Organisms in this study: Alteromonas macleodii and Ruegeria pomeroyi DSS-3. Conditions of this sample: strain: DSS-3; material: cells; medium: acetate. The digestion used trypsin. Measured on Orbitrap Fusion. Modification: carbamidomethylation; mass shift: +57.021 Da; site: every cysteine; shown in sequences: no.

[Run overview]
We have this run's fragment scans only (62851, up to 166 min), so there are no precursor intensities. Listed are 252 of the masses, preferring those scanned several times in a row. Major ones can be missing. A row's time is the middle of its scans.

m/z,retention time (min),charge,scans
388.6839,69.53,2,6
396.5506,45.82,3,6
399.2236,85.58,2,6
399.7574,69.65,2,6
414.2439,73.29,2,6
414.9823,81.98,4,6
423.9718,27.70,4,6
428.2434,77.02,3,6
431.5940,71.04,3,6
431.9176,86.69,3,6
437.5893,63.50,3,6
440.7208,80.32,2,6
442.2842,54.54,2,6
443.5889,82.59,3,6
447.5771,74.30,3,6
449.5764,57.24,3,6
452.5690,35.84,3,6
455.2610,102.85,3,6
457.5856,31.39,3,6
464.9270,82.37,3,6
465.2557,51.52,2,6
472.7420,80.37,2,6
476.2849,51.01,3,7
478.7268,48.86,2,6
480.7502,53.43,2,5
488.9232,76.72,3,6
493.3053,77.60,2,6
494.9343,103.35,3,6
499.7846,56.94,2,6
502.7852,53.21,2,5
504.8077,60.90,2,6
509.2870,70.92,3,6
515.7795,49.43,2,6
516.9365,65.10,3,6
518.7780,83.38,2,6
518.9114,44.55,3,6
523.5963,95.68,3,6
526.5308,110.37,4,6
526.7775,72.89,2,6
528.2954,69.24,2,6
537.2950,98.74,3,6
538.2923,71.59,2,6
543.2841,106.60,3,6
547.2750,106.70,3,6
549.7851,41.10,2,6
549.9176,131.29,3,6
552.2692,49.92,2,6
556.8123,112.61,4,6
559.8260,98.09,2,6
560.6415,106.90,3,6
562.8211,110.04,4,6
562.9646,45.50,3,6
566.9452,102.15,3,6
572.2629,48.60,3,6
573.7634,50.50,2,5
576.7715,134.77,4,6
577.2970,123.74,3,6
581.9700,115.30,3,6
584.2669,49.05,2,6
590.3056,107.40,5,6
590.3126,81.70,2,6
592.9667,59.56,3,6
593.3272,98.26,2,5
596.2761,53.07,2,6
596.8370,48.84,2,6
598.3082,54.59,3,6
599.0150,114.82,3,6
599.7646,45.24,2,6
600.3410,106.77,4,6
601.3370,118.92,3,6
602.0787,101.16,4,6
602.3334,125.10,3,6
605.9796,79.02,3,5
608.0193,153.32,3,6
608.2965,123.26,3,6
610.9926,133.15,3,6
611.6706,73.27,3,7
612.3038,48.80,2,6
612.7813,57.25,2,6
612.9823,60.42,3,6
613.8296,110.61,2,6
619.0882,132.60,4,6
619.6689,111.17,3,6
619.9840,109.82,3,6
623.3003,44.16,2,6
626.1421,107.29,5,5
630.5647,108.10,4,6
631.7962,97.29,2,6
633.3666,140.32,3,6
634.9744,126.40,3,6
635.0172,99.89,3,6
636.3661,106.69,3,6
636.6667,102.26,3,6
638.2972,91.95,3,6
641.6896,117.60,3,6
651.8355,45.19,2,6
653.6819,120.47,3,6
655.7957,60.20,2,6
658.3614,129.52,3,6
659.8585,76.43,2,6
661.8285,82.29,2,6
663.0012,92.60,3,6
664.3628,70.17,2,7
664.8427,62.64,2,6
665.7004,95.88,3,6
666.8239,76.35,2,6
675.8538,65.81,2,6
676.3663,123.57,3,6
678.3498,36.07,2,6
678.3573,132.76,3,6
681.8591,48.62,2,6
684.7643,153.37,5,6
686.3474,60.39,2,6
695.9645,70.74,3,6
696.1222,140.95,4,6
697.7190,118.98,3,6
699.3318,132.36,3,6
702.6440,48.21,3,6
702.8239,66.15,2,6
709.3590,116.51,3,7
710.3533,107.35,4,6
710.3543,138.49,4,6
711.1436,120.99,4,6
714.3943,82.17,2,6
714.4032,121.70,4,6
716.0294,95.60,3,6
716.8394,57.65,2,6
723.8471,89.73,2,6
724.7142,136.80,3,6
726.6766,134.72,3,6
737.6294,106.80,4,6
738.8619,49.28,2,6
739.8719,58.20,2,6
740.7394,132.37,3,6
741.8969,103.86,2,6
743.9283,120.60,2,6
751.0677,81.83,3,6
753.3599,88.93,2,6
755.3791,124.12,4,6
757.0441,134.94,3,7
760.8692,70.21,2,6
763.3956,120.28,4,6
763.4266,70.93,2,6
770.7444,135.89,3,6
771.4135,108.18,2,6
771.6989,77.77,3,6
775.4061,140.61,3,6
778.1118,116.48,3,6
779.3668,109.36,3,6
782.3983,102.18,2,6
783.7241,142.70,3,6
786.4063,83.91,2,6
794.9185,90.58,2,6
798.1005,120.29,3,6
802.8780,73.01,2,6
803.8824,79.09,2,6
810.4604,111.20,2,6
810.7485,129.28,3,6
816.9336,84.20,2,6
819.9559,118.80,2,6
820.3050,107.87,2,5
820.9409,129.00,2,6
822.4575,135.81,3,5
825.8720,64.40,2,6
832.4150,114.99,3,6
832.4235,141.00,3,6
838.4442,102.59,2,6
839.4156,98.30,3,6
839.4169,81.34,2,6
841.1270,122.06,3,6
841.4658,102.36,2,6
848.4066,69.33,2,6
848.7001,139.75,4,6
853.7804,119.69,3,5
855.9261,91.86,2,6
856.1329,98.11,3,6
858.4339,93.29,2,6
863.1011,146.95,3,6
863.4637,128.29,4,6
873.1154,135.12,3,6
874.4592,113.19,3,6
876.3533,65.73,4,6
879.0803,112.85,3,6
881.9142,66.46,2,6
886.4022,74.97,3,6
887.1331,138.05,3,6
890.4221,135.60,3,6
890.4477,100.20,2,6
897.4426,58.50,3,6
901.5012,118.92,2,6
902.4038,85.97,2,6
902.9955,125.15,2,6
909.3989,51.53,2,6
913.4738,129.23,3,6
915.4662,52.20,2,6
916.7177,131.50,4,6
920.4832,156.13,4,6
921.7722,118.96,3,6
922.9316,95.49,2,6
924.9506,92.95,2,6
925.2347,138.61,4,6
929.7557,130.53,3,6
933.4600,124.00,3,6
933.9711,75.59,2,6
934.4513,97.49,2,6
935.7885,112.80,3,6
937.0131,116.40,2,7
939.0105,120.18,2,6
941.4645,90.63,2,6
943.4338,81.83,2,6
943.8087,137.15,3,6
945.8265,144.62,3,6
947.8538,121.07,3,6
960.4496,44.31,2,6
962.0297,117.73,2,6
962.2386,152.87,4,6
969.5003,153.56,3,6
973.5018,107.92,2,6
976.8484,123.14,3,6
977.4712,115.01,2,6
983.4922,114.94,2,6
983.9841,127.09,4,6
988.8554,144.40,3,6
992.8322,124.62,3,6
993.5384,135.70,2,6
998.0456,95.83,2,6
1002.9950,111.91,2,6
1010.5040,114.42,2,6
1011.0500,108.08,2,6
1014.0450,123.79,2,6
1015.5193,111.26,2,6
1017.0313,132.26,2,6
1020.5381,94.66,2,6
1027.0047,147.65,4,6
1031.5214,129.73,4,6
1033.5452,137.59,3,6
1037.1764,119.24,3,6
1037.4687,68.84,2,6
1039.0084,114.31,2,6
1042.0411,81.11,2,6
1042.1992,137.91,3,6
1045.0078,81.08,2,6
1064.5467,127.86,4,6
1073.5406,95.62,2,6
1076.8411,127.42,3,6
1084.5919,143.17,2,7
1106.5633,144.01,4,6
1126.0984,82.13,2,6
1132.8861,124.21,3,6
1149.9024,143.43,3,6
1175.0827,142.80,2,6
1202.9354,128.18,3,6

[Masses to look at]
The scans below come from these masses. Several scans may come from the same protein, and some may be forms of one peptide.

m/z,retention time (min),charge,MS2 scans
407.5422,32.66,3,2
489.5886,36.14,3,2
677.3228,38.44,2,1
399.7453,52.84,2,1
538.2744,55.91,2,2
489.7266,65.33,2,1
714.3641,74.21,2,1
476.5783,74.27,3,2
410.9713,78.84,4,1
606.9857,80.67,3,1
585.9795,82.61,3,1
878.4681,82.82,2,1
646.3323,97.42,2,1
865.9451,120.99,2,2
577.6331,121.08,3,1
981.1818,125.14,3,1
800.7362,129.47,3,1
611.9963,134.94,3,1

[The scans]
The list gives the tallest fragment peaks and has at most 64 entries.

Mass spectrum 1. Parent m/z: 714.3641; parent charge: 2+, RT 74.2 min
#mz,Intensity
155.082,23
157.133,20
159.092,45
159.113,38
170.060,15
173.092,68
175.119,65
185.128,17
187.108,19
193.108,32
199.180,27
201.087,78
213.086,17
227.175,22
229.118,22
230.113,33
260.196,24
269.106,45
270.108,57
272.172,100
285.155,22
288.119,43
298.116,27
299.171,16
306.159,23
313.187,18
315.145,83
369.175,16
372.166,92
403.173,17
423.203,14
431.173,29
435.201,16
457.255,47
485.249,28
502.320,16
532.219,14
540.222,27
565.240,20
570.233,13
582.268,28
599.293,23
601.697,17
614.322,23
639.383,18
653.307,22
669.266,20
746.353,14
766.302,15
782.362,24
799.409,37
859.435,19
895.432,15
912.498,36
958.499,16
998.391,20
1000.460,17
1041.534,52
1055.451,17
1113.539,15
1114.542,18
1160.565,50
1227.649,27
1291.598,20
Peak assignments:
173.092 → a2
201.087 → b2
260.196 → y2
270.108 → b3-18
288.119 → b3
369.175 → b4-18
502.320 → y4
540.222 → int(ELCH)
614.322 → y10(2+)
639.383 → y5
799.409 → y6
912.498 → y7
1041.534 → y8
1055.451 → b9
1227.649 → y10
Candidates:
1) AESVELCHELLK, probability 99%
Protein: Uncharacterized protein (HW564_14655, A0A850LJS5)

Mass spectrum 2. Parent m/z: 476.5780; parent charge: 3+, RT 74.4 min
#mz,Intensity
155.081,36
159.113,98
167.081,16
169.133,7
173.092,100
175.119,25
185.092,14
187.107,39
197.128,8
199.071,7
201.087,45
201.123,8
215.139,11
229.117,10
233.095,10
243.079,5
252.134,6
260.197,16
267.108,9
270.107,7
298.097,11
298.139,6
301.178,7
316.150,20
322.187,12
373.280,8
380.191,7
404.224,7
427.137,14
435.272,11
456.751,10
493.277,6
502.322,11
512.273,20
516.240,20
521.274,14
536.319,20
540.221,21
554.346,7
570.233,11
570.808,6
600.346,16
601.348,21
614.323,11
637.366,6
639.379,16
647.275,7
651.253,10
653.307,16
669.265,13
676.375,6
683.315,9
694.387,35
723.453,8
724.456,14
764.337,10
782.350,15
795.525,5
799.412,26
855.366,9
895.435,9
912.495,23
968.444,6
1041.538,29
Same neutral mass as scan 1, at another charge and at about the same time. The peaks in common include that scan's b2, y2, y4, y5, y6, y7, y8 and y10(2+).
Peak assignments:
173.092 → a2
201.087 → b2
260.197 → y2
270.107 → b3-18
298.139 → int(ESV-18)
316.150 → int(ESV)
373.280 → y3
380.191 → int(HEL)
427.137 → int(CHE)
456.751 → y7(2+)
493.277 → int(HELL)
502.322 → y4
521.274 → y8(2+)
540.221 → int(ELCH)
570.808 → y9(2+)
614.323 → y10(2+)
639.379 → y5
799.412 → y6
912.495 → y7
1041.538 → y8
Candidates:
1) AESVELCHELLK, probability 99%
Protein: Uncharacterized protein (HW564_14655, A0A850LJS5)

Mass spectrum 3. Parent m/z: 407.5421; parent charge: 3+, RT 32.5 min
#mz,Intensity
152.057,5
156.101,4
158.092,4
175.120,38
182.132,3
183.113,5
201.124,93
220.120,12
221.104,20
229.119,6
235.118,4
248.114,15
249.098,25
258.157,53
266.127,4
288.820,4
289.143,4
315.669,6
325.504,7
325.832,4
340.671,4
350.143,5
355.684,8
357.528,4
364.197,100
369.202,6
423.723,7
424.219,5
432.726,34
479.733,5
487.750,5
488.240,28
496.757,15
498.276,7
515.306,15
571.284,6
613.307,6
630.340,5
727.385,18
Peak assignments:
158.092 → y1-17
175.120 → y1
201.124 → a2
229.119 → b2
235.118 → int(HP)
258.157 → y4(2+)
266.127 → int(QH)
288.820 → y7(3+)
315.669 → y5(2+)
355.684 → y6-17(2+)
364.197 → y6(2+)
369.202 → y9(3+)
423.723 → y7-18(2+)
432.726 → y7(2+)
487.750 → y8-18(2+)
488.240 → y8-17(2+)
496.757 → y8(2+)
498.276 → y4-17
515.306 → y4
613.307 → y5-17
630.340 → y5
727.385 → y6
Candidates:
1) DLQHPDSPRR, probability 99%
Protein: Uncharacterized protein (HW564_14655, A0A850LJS5)

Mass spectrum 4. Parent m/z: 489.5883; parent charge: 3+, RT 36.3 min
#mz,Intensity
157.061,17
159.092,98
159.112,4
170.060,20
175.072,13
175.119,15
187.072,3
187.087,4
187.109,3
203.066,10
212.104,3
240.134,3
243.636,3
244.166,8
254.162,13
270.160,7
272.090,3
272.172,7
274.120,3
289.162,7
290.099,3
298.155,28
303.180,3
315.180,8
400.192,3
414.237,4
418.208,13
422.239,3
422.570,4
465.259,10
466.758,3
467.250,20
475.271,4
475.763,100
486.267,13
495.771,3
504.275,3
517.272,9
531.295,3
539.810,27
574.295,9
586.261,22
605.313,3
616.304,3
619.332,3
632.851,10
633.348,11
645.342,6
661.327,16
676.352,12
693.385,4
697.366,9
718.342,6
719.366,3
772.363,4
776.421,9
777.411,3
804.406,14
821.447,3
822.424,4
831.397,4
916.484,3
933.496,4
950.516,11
Peak assignments:
159.092 → immonium W
175.072 → a2
203.066 → b2
212.104 → int(PN)
243.636 → y5(2+)
254.162 → int(PR)
315.180 → int(WK)
422.239 → y11(3+)
422.570 → y11(3+) M+1
465.259 → int(PRPN)
467.250 → y9-17(2+)
475.763 → y9(2+)
486.267 → y5
531.295 → y10-17(2+)
539.810 → y10(2+)
619.332 → int(PRPNPG)
632.851 → y11(2+)
633.348 → y11(2+) M+1
697.366 → y7
933.496 → y9-17
950.516 → y9
Candidates:
1) SDWKPRPNPGGQK, probability 90%
Protein: Uncharacterized protein (HW564_14655, A0A850LJS5)

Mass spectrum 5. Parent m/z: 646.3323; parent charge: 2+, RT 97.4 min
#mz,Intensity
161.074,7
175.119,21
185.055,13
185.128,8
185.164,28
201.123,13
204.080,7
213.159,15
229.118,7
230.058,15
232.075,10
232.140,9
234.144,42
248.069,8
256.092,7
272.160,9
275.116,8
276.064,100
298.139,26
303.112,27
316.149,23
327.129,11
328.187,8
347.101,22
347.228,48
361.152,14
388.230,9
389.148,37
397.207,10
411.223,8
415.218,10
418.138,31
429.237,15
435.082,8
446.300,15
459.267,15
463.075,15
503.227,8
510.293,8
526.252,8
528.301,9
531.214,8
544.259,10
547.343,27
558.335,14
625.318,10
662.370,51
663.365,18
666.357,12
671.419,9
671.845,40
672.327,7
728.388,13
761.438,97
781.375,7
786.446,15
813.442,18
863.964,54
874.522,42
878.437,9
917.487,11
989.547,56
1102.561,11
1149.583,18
Peak assignments:
234.144 → y2
275.116 → a3
298.139 → int(VDT-18)
303.112 → b3
316.149 → int(VDT)
328.187 → int(DIV)
347.101 → int(ACD)
347.228 → y3
389.148 → int(CDI)
415.218 → int(VDTV)
418.138 → b4
446.300 → y4
547.343 → y5
662.370 → y6
761.438 → y7
874.522 → y8
989.547 → y9
1149.583 → y10
Candidates:
1) AACDIVDTVLSK, probability 99%
Protein: Uncharacterized protein (HW564_14655, A0A850LJS5)

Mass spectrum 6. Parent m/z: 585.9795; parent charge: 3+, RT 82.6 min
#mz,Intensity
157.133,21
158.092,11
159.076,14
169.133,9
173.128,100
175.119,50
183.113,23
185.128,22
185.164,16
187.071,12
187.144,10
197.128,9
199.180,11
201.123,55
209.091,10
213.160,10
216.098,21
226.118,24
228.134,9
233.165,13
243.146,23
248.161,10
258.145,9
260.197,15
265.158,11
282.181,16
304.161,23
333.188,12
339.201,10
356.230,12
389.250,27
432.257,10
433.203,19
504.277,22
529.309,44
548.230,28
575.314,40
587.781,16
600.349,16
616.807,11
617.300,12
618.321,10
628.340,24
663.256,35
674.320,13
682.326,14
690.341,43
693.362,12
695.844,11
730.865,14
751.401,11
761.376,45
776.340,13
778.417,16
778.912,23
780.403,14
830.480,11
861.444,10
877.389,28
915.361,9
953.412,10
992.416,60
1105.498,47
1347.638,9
Peak assignments:
158.092 → y1-17
173.128 → a2
175.119 → y1
183.113 → b2-18
201.123 → b2
258.145 → b3
628.340 → y5
693.362 → y12(2+)
778.417 → y14(2+)
778.912 → y14(2+) M+1
Candidates:
1) SLGINTLTGRDPENLR, probability 90%
Protein: Uncharacterized protein (HW564_14655, A0A850LJS5)

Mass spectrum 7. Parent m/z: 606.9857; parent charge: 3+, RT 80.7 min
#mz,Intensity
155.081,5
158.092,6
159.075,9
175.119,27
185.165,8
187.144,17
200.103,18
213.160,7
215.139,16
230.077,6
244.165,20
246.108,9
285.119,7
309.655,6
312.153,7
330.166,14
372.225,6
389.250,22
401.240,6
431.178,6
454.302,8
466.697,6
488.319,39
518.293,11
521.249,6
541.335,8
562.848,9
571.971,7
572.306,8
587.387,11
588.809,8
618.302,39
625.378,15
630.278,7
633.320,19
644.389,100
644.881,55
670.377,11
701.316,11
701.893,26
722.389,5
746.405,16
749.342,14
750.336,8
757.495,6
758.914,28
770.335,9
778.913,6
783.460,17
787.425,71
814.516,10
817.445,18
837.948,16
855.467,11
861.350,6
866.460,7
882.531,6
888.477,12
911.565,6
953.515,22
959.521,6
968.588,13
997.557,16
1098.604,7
Peak assignments:
155.081 → int(GP)
158.092 → y1-17
159.075 → int(GT)
175.119 → y1
187.144 → int(TL-28)
215.139 → int(TL)
230.077 → int(ND)
246.108 → b3
285.119 → b4-18
372.225 → y3-17
389.250 → y3
488.319 → y4
562.848 → y11(2+)
587.387 → y5
701.893 → y13(2+)
757.495 → y7
758.914 → y14(2+)
778.913 → y15-17(2+)
787.425 → y15(2+)
814.516 → y8
837.948 → y16(2+)
866.460 → y17(2+)
911.565 → y9
968.588 → y10
Candidates:
1) SGTGNDYRGPGLGVVTLR, probability 99%
Protein: Uncharacterized protein (HW564_14655, A0A850LJS5)

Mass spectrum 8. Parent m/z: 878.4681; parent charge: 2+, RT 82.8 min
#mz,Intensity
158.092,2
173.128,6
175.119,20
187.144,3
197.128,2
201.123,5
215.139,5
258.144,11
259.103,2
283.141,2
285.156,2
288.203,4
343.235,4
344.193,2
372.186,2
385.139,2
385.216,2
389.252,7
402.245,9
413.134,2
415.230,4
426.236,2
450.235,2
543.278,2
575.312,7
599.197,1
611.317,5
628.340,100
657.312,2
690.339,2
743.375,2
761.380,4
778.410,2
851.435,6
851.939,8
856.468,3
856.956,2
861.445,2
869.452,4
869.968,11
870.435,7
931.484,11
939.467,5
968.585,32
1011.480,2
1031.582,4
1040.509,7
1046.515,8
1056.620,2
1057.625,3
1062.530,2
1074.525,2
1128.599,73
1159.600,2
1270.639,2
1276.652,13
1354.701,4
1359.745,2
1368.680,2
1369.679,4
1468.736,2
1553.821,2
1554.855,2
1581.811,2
The same neutral mass as scan 6, at another charge and at about the same time. Recurring here: scan 6's b2, b3, y1, y5 and y14(2+).
Peak assignments:
158.092 → y1-17
173.128 → a2
175.119 → y1
187.144 → int(TL-28)
197.128 → int(TL-18)
201.123 → b2
215.139 → int(TL)
258.144 → b3
285.156 → int(GIN)
288.203 → y2
385.216 → y3-17
402.245 → y3
611.317 → y5-17
628.340 → y5
778.410 → y14(2+)
939.467 → y8-17
1040.509 → y9-17
1128.599 → b11
1354.701 → b13
1368.680 → y12-17
1468.736 → b14
1553.821 → a15
1581.811 → b15
Candidates:
1) SLGINTLTGRDPENLR, probability 90%
Protein: Uncharacterized protein (HW564_14655, A0A850LJS5)

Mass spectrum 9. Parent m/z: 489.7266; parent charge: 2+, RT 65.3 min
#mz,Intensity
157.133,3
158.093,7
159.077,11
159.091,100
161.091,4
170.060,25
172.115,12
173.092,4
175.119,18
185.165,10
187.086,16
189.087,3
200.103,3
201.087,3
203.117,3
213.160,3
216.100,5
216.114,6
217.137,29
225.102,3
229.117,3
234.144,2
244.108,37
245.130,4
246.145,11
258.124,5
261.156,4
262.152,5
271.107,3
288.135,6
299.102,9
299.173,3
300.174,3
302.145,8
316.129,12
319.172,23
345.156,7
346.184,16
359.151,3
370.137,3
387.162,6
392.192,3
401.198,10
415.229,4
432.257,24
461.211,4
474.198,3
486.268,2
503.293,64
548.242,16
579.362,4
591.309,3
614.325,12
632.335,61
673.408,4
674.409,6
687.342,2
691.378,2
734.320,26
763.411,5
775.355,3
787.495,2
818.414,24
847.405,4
Peak assignments:
158.093 → y1-17
159.091 → immonium W
175.119 → y1
217.137 → a2
245.130 → b2
346.184 → y3
359.151 → y6-17(2+)
461.211 → y4
548.242 → y5
734.320 → y6
847.405 → y7
Candidates:
1) MLWSDGNR, probability 99%
Protein: Uncharacterized protein (HW564_14655, A0A850LJS5)
Further peaks fit a co-eluting peptide: SAWEAIGSR, 2+, precursor 488.75. Ions: b2 159.077, y2 262.152, y3 319.172, b3 345.156, y4 432.257, b4 474.198, y5 503.293, y6 632.335, y7 818.414

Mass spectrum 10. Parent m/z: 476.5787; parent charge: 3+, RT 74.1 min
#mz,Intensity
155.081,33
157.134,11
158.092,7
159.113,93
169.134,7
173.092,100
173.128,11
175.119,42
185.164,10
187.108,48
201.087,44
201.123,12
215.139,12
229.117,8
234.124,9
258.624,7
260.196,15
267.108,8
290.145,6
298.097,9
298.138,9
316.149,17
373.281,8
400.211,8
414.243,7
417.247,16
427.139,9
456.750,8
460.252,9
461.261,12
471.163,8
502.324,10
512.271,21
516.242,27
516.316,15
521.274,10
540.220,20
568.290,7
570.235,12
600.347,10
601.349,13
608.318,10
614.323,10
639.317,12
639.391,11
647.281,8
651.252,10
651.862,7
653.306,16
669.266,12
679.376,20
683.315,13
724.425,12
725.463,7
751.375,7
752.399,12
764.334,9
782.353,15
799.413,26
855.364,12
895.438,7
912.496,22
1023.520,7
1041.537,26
The same neutral mass as scan 1, in a different charge state and at about the same time. Shared peaks include that scan's b2, y2, y4, y6, y7, y8 and y10(2+).
Peak assignments:
173.092 → a2
201.087 → b2
260.196 → y2
298.138 → int(ESV-18)
316.149 → int(ESV)
373.281 → y3
400.211 → y6(2+)
427.139 → int(CHE)
456.750 → y7(2+)
502.324 → y4
512.271 → y8-18(2+)
521.274 → y8(2+)
540.220 → int(ELCH)
614.323 → y10(2+)
799.413 → y6
912.496 → y7
1023.520 → y8-18
1041.537 → y8
Candidates:
1) AESVELCHELLK, probability 99%
Protein: Uncharacterized protein (HW564_14655, A0A850LJS5)

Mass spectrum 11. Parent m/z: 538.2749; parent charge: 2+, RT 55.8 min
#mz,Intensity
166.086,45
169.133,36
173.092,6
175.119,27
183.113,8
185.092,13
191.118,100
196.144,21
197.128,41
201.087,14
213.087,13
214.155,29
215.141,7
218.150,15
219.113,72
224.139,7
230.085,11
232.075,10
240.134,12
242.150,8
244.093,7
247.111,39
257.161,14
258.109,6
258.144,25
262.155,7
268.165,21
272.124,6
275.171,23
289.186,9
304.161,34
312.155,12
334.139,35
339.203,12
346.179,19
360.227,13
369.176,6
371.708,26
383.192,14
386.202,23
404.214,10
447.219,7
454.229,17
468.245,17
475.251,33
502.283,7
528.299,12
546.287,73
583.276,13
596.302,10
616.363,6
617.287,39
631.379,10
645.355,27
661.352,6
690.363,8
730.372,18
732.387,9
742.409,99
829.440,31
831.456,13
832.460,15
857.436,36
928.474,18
Peak assignments:
169.133 → int(PV-28)
173.092 → int(AE-28)
185.092 → int(DP-28)
191.118 → a2
197.128 → int(PV)
201.087 → int(AE)
213.087 → int(DP)
219.113 → b2
242.150 → int(VAA)
257.161 → y2-18
258.109 → int(EQ)
258.144 → y2-17
268.165 → int(PVA)
272.124 → int(AAE)
275.171 → y2
312.155 → int(DPV)
334.139 → b3
339.203 → int(PVAA)
371.708 → y7(2+)
383.192 → int(ADPV)
386.202 → y3-18
404.214 → y3
468.245 → int(PVAAE)
475.251 → y4
546.287 → y5
596.302 → int(PVAAEQ)
645.355 → y6
742.409 → y7
857.436 → y8
928.474 → y9
Candidates:
1) FADPVAAEQK, probability 99%
Protein: Uncharacterized protein (HW564_14655, A0A850LJS5)

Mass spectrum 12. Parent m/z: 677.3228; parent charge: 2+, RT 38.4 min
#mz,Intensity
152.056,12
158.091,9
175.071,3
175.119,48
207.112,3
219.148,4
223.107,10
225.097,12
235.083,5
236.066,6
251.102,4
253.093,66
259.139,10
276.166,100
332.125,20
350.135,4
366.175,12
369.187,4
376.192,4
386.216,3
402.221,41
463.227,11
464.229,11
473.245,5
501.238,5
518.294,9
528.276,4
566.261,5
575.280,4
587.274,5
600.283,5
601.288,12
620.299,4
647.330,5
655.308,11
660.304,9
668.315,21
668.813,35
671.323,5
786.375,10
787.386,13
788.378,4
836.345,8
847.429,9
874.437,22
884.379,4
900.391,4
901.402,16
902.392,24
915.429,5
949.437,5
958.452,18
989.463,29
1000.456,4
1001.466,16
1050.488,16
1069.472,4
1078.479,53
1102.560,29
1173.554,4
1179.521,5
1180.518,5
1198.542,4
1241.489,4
Peak assignments:
158.091 → y1-17
175.119 → y1
223.107 → a2
251.102 → b2
259.139 → y2-17
276.166 → y2
402.221 → y6(2+)
518.294 → y4
528.276 → int(RELE)
587.274 → y10-17(2+)
647.330 → y5
668.315 → precursor-18(2+)
668.813 → precursor-17(2+)
836.345 → b7
949.437 → b8
958.452 → y8-17
1050.488 → a9
1078.479 → b9
1173.554 → y10-17
1179.521 → b10
Candidates:
1) YSQGDRELETR, probability 99%
Protein: Uncharacterized protein (HW564_14655, A0A850LJS5)
Further peaks fit a co-eluting peptide: DHLDSGSVASPNR, 2+, precursor 677.82. Ions: b2 253.093, b3 366.175, y3 386.216, y4 473.245, y9 874.437, y10 989.463, b12 1180.518

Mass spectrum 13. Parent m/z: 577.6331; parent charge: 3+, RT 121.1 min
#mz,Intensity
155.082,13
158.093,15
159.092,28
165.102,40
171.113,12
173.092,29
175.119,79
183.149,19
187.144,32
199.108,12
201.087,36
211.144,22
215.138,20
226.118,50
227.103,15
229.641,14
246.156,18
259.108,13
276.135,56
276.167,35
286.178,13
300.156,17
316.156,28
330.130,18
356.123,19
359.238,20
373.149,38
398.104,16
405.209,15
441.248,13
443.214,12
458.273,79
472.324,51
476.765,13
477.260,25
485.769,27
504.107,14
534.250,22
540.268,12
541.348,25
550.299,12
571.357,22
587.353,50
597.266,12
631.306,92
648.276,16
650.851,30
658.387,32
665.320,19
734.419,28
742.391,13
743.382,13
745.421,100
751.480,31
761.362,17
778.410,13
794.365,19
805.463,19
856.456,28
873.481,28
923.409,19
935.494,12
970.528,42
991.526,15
Peak assignments:
158.093 → y1-17
159.092 → immonium W
175.119 → y1
246.156 → y2
259.108 → b2-17
276.135 → b2
300.156 → int(ADL)
359.238 → y3
373.149 → int(WAD)
472.324 → y4
476.765 → y9-18(2+)
477.260 → y9-17(2+)
485.769 → y9(2+)
587.353 → y5
648.276 → b5
658.387 → y6
745.421 → y7
761.362 → b6
856.456 → y8-17
873.481 → y8
970.528 → y9
Candidates:
1) FQWADLPQSADLLAR, probability 99%
Protein: Uncharacterized protein (HW564_14655, A0A850LJS5)

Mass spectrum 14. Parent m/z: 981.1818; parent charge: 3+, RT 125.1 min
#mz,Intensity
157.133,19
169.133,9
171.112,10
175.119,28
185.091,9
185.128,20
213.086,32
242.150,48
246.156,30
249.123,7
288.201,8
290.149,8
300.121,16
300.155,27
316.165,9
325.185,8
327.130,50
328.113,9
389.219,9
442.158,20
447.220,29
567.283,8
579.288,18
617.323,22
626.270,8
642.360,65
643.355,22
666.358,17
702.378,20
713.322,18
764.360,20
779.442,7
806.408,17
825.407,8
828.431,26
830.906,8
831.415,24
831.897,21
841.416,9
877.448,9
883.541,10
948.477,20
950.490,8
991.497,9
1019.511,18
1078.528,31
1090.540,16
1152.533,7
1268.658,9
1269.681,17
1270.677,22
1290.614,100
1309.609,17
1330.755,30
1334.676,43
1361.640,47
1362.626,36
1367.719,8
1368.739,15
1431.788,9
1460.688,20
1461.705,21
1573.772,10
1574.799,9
Peak assignments: none
Candidates: unknown
A peptide near this m/z would explain some peaks: VAAFIAEPVQGAGGVIVAPDSYWPEIQR, 3+, precursor 980.84. Ions: b2 171.112, y1 175.119, b3 242.150, b4 389.219, y5 642.360, b7 702.378, y6 828.431, y7 991.497, y8 1078.528, b14 1268.658, y10 1290.614, y11 1361.640

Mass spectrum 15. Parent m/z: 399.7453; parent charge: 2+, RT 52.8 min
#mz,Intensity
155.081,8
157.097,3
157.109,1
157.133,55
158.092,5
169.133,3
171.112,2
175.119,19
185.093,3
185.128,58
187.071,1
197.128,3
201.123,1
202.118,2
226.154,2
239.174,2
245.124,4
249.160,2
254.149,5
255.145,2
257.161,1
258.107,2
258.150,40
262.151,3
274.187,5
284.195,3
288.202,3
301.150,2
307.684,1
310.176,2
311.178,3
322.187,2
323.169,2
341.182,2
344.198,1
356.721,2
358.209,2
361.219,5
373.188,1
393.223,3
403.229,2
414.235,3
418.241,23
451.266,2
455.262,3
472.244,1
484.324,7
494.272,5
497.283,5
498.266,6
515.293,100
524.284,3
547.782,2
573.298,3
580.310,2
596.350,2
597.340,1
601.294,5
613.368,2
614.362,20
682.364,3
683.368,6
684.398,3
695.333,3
Peak assignments:
155.081 → int(PG)
157.097 → int(GV)
157.109 → y1-18
157.133 → a2
158.092 → y1-17
169.133 → int(VP-28)
175.119 → y1
185.128 → b2
197.128 → int(VP)
245.124 → y2-17
254.149 → int(VPG)
258.150 → y5(2+)
262.151 → y2
284.195 → b3
307.684 → y6(2+)
341.182 → int(PGVS)
361.219 → y3
418.241 → y4
497.283 → y5-18
498.266 → y5-17
515.293 → y5
596.350 → y6-18
597.340 → y6-17
614.362 → y6
Candidates:
1) AIVPGVSR, probability 99%
Protein: Uncharacterized protein (HW564_14655, A0A850LJS5)
Further peaks fit a co-eluting peptide: KGDIVM[Oxidation]DKDEYIR, 4+, precursor 400.20. Ions: y2 288.202, b3 301.150, b4 414.235, y3 451.266, y4 580.310, y5 695.333

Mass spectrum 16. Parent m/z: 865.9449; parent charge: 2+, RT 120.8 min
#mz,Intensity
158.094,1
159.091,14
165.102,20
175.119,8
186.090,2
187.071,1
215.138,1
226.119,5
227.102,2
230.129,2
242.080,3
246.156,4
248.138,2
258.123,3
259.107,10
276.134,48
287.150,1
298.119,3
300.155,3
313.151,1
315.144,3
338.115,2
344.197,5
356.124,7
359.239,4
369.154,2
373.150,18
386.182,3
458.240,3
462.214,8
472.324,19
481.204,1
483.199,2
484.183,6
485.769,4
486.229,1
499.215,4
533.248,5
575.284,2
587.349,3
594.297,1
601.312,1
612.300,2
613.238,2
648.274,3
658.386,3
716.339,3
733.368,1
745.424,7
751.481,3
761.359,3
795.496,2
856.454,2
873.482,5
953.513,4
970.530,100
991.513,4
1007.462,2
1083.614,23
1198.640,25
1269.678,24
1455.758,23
The same neutral mass as scan 13, in a different charge state and at about the same time. The peaks in common include that scan's y3, y4, y5, y6, y7, y8, y9 and y9(2+).
Peak assignments:
158.094 → y1-17
159.091 → immonium W
175.119 → y1
187.071 → int(AD)
226.119 → int(PQ)
246.156 → y2
248.138 → a2
258.123 → b2-18
259.107 → b2-17
276.134 → b2
287.150 → int(QW-28)
300.155 → int(ADL)
313.151 → int(PQS)
315.144 → int(QW)
359.239 → y3
373.150 → int(WAD)
386.182 → int(QWA)
462.214 → b3
472.324 → y4
485.769 → y9(2+)
499.215 → int(PQSAD)
533.248 → b4
587.349 → y5
612.300 → int(PQSADL)
648.274 → b5
658.386 → y6
733.368 → a6
745.424 → y7
761.359 → b6
856.454 → y8-17
873.482 → y8
970.530 → y9
1083.614 → y10
1198.640 → y11
1269.678 → y12
1455.758 → y13
Candidates:
1) FQWADLPQSADLLAR, probability 99%
Protein: Uncharacterized protein (HW564_14655, A0A850LJS5)

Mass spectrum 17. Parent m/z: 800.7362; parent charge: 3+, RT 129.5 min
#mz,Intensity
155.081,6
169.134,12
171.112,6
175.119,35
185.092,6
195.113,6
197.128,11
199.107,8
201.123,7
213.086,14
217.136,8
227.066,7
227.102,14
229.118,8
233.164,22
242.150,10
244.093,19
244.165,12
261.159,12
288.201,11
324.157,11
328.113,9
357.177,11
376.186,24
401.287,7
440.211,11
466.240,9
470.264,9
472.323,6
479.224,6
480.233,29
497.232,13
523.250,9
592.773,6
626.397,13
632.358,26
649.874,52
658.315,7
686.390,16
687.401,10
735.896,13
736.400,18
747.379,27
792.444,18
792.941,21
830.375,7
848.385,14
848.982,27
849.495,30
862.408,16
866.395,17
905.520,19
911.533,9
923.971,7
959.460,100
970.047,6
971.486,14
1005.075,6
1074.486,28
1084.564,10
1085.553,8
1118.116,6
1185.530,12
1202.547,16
Peak assignments:
155.081 → int(GP)
169.134 → int(PV-28)
175.119 → y1
185.092 → int(DP-28)
197.128 → int(PV)
201.123 → int(LD-28)
213.086 → int(DP)
229.118 → int(LD)
233.164 → a2
242.150 → int(LQ)
244.093 → int(QD)
261.159 → b2
288.201 → y2
328.113 → int(DPD)
357.177 → int(LQD)
376.186 → b3
401.287 → y3
440.211 → int(PVGAD)
470.264 → int(DLLQ)
472.323 → y4
480.233 → y8(2+)
592.773 → y10-18(2+)
632.358 → y5
658.315 → y11(2+)
747.379 → y6
862.408 → y7
959.460 → y8
971.486 → b10
1074.486 → y9
1084.564 → b11
1202.547 → y10
Candidates:
1) FLDVGPVGADLLQDPDDCALLR picked at isotope +1, probability 99%
Protein: Uncharacterized protein (HW564_14655, A0A850LJS5)

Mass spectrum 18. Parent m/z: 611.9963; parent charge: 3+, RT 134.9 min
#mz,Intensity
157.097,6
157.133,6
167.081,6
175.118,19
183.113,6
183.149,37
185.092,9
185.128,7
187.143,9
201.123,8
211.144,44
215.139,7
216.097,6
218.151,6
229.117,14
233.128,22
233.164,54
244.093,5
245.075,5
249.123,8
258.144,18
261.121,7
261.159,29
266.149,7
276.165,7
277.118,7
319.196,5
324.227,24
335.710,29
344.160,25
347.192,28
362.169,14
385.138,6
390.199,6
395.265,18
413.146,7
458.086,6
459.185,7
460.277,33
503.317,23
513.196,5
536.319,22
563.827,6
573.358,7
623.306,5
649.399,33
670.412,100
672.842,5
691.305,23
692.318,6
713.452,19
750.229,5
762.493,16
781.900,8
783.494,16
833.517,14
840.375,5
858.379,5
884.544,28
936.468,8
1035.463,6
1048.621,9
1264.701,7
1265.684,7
Peak assignments:
175.118 → y1
258.144 → a3
536.319 → y4
649.399 → y5
762.493 → y6
833.517 → y7
1048.621 → y9
1264.701 → y11
Candidates:
1) DGLPSVTDSQALLTFLR picked at isotope +1, probability 90%
Protein: Uncharacterized protein (HW564_14655, A0A850LJS5)

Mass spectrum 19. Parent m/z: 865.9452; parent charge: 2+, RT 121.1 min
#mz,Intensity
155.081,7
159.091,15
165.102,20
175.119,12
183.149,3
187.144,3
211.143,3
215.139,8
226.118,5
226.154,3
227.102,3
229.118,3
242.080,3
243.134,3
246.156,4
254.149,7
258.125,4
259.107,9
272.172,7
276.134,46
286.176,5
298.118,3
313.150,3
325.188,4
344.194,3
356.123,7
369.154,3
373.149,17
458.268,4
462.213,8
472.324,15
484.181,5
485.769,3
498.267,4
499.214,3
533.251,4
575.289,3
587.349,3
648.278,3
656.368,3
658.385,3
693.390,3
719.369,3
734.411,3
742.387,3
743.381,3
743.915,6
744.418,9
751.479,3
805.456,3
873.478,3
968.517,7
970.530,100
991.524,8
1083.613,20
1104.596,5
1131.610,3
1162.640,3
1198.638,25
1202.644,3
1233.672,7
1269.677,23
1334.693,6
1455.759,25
Same precursor as scan 16 and at about the same time. The peaks in common include scan 16's y6, y8, y9, y9(2+), y10, y11, y12 and y13.
Peak assignments:
159.091 → immonium W
175.119 → y1
183.149 → int(LP-28)
211.143 → int(LP)
226.118 → int(PQ)
229.118 → int(DL)
246.156 → y2
258.125 → b2-18
259.107 → b2-17
276.134 → b2
313.150 → int(PQS)
373.149 → int(WAD)
462.213 → b3
472.324 → y4
485.769 → y9(2+)
499.214 → int(PQSAD)
533.251 → b4
587.349 → y5
648.278 → b5
658.385 → y6
873.478 → y8
970.530 → y9
1083.613 → y10
1198.638 → y11
1269.677 → y12
1455.759 → y13
Candidates:
1) FQWADLPQSADLLAR, probability 99%
Protein: Uncharacterized protein (HW564_14655, A0A850LJS5)

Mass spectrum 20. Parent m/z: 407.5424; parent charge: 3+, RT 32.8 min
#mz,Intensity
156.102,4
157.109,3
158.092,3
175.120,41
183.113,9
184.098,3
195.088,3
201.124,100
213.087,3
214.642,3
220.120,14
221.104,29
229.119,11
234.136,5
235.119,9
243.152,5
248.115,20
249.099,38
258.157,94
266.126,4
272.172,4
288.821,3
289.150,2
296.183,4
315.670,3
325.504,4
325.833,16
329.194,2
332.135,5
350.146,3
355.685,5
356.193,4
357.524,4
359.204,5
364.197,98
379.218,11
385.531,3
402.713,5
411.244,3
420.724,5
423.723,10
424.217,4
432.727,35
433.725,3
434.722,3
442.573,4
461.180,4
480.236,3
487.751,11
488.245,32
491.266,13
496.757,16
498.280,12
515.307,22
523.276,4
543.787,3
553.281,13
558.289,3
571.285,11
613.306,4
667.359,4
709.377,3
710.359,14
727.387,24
The same precursor as scan 3 and at about the same time. Shared peaks include scan 3's y4, y4(2+), y5(2+), y6, y6(2+), y7(2+), y7(3+) and y8(2+).
Peak assignments:
157.109 → y1-18
158.092 → y1-17
175.120 → y1
201.124 → a2
213.087 → int(PD)
214.642 → y3(2+)
229.119 → b2
235.119 → int(HP)
258.157 → y4(2+)
266.126 → int(QH)
288.821 → y7(3+)
315.670 → y5(2+)
350.146 → int(HPD)
355.685 → y6-17(2+)
364.197 → y6(2+)
411.244 → y3-17
423.723 → y7-18(2+)
424.217 → y7-17(2+)
432.727 → y7(2+)
487.751 → y8-18(2+)
488.245 → y8-17(2+)
496.757 → y8(2+)
498.280 → y4-17
515.307 → y4
613.306 → y5-17
709.377 → y6-18
710.359 → y6-17
727.387 → y6
Candidates:
1) DLQHPDSPRR, probability 99%
Protein: Uncharacterized protein (HW564_14655, A0A850LJS5)

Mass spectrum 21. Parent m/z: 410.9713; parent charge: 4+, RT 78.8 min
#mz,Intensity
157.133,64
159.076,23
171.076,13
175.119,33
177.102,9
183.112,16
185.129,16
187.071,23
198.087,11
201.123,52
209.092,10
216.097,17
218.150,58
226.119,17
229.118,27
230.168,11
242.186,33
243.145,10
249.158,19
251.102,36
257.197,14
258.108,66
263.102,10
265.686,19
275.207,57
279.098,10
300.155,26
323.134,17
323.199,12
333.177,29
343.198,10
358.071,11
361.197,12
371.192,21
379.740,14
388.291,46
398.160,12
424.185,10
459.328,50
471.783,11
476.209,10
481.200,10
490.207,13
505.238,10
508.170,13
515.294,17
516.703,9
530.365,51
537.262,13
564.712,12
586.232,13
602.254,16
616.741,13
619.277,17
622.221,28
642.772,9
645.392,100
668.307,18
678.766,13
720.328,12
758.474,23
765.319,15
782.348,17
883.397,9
Peak assignments:
198.087 → b2-18
216.097 → b2
230.168 → y4(2+)
257.197 → y2-18
258.108 → int(DAA)
265.686 → y5(2+)
275.207 → y2
300.155 → int(LDA)
323.199 → y6(2+)
371.192 → int(LDAA)
379.740 → y7(2+)
388.291 → y3
459.328 → y4
505.238 → int(NKFD)
530.365 → y5
645.392 → y6
720.328 → b6
758.474 → y7
883.397 → b7
Candidates:
1) TNNKFDYLDAALKK, probability 99%
Protein: Uncharacterized protein (HW564_14655, A0A850LJS5)

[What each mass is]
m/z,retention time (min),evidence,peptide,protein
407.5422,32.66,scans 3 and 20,DLQHPDSPRR,Uncharacterized protein (A0A850LJS5)
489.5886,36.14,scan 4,SDWKPRPNPGGQK,Uncharacterized protein (A0A850LJS5)
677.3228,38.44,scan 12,YSQGDRELETR,Uncharacterized protein (A0A850LJS5)
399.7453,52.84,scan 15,AIVPGVSR,Uncharacterized protein (A0A850LJS5)
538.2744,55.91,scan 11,FADPVAAEQK,Uncharacterized protein (A0A850LJS5)
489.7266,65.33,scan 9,MLWSDGNR,Uncharacterized protein (A0A850LJS5)
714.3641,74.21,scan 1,AESVELCHELLK,Uncharacterized protein (A0A850LJS5)
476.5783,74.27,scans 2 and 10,AESVELCHELLK,Uncharacterized protein (A0A850LJS5)
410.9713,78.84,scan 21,TNNKFDYLDAALKK,Uncharacterized protein (A0A850LJS5)
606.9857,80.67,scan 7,SGTGNDYRGPGLGVVTLR,Uncharacterized protein (A0A850LJS5)
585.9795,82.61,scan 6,SLGINTLTGRDPENLR,Uncharacterized protein (A0A850LJS5)
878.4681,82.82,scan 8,SLGINTLTGRDPENLR,Uncharacterized protein (A0A850LJS5)
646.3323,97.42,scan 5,AACDIVDTVLSK,Uncharacterized protein (A0A850LJS5)
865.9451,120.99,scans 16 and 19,FQWADLPQSADLLAR,Uncharacterized protein (A0A850LJS5)
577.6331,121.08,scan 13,FQWADLPQSADLLAR,Uncharacterized protein (A0A850LJS5)
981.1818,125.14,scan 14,unlabelled,-
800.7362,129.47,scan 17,FLDVGPVGADLLQDPDDCALLR picked at isotope +1,Uncharacterized protein (A0A850LJS5)
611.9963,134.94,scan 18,DGLPSVTDSQALLTFLR picked at isotope +1,Uncharacterized protein (A0A850LJS5)

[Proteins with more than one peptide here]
- Scans 1, 2, 3, 4, 5, 6, 7, 8, 9, 10, 11, 12, 13, 15, 16, 17, 18, 19, 20 and 21: 14 peptides of Uncharacterized protein (HW564_14655, A0A850LJS5). These scans cover residues 170-179, 278-290, 356-365, 376-387, 467-474, 676-693, 721-735, 790-814, 981-997, 1016-1027, 1160-1167, 1402-1417 and 1443-1464 of its 1475 residues.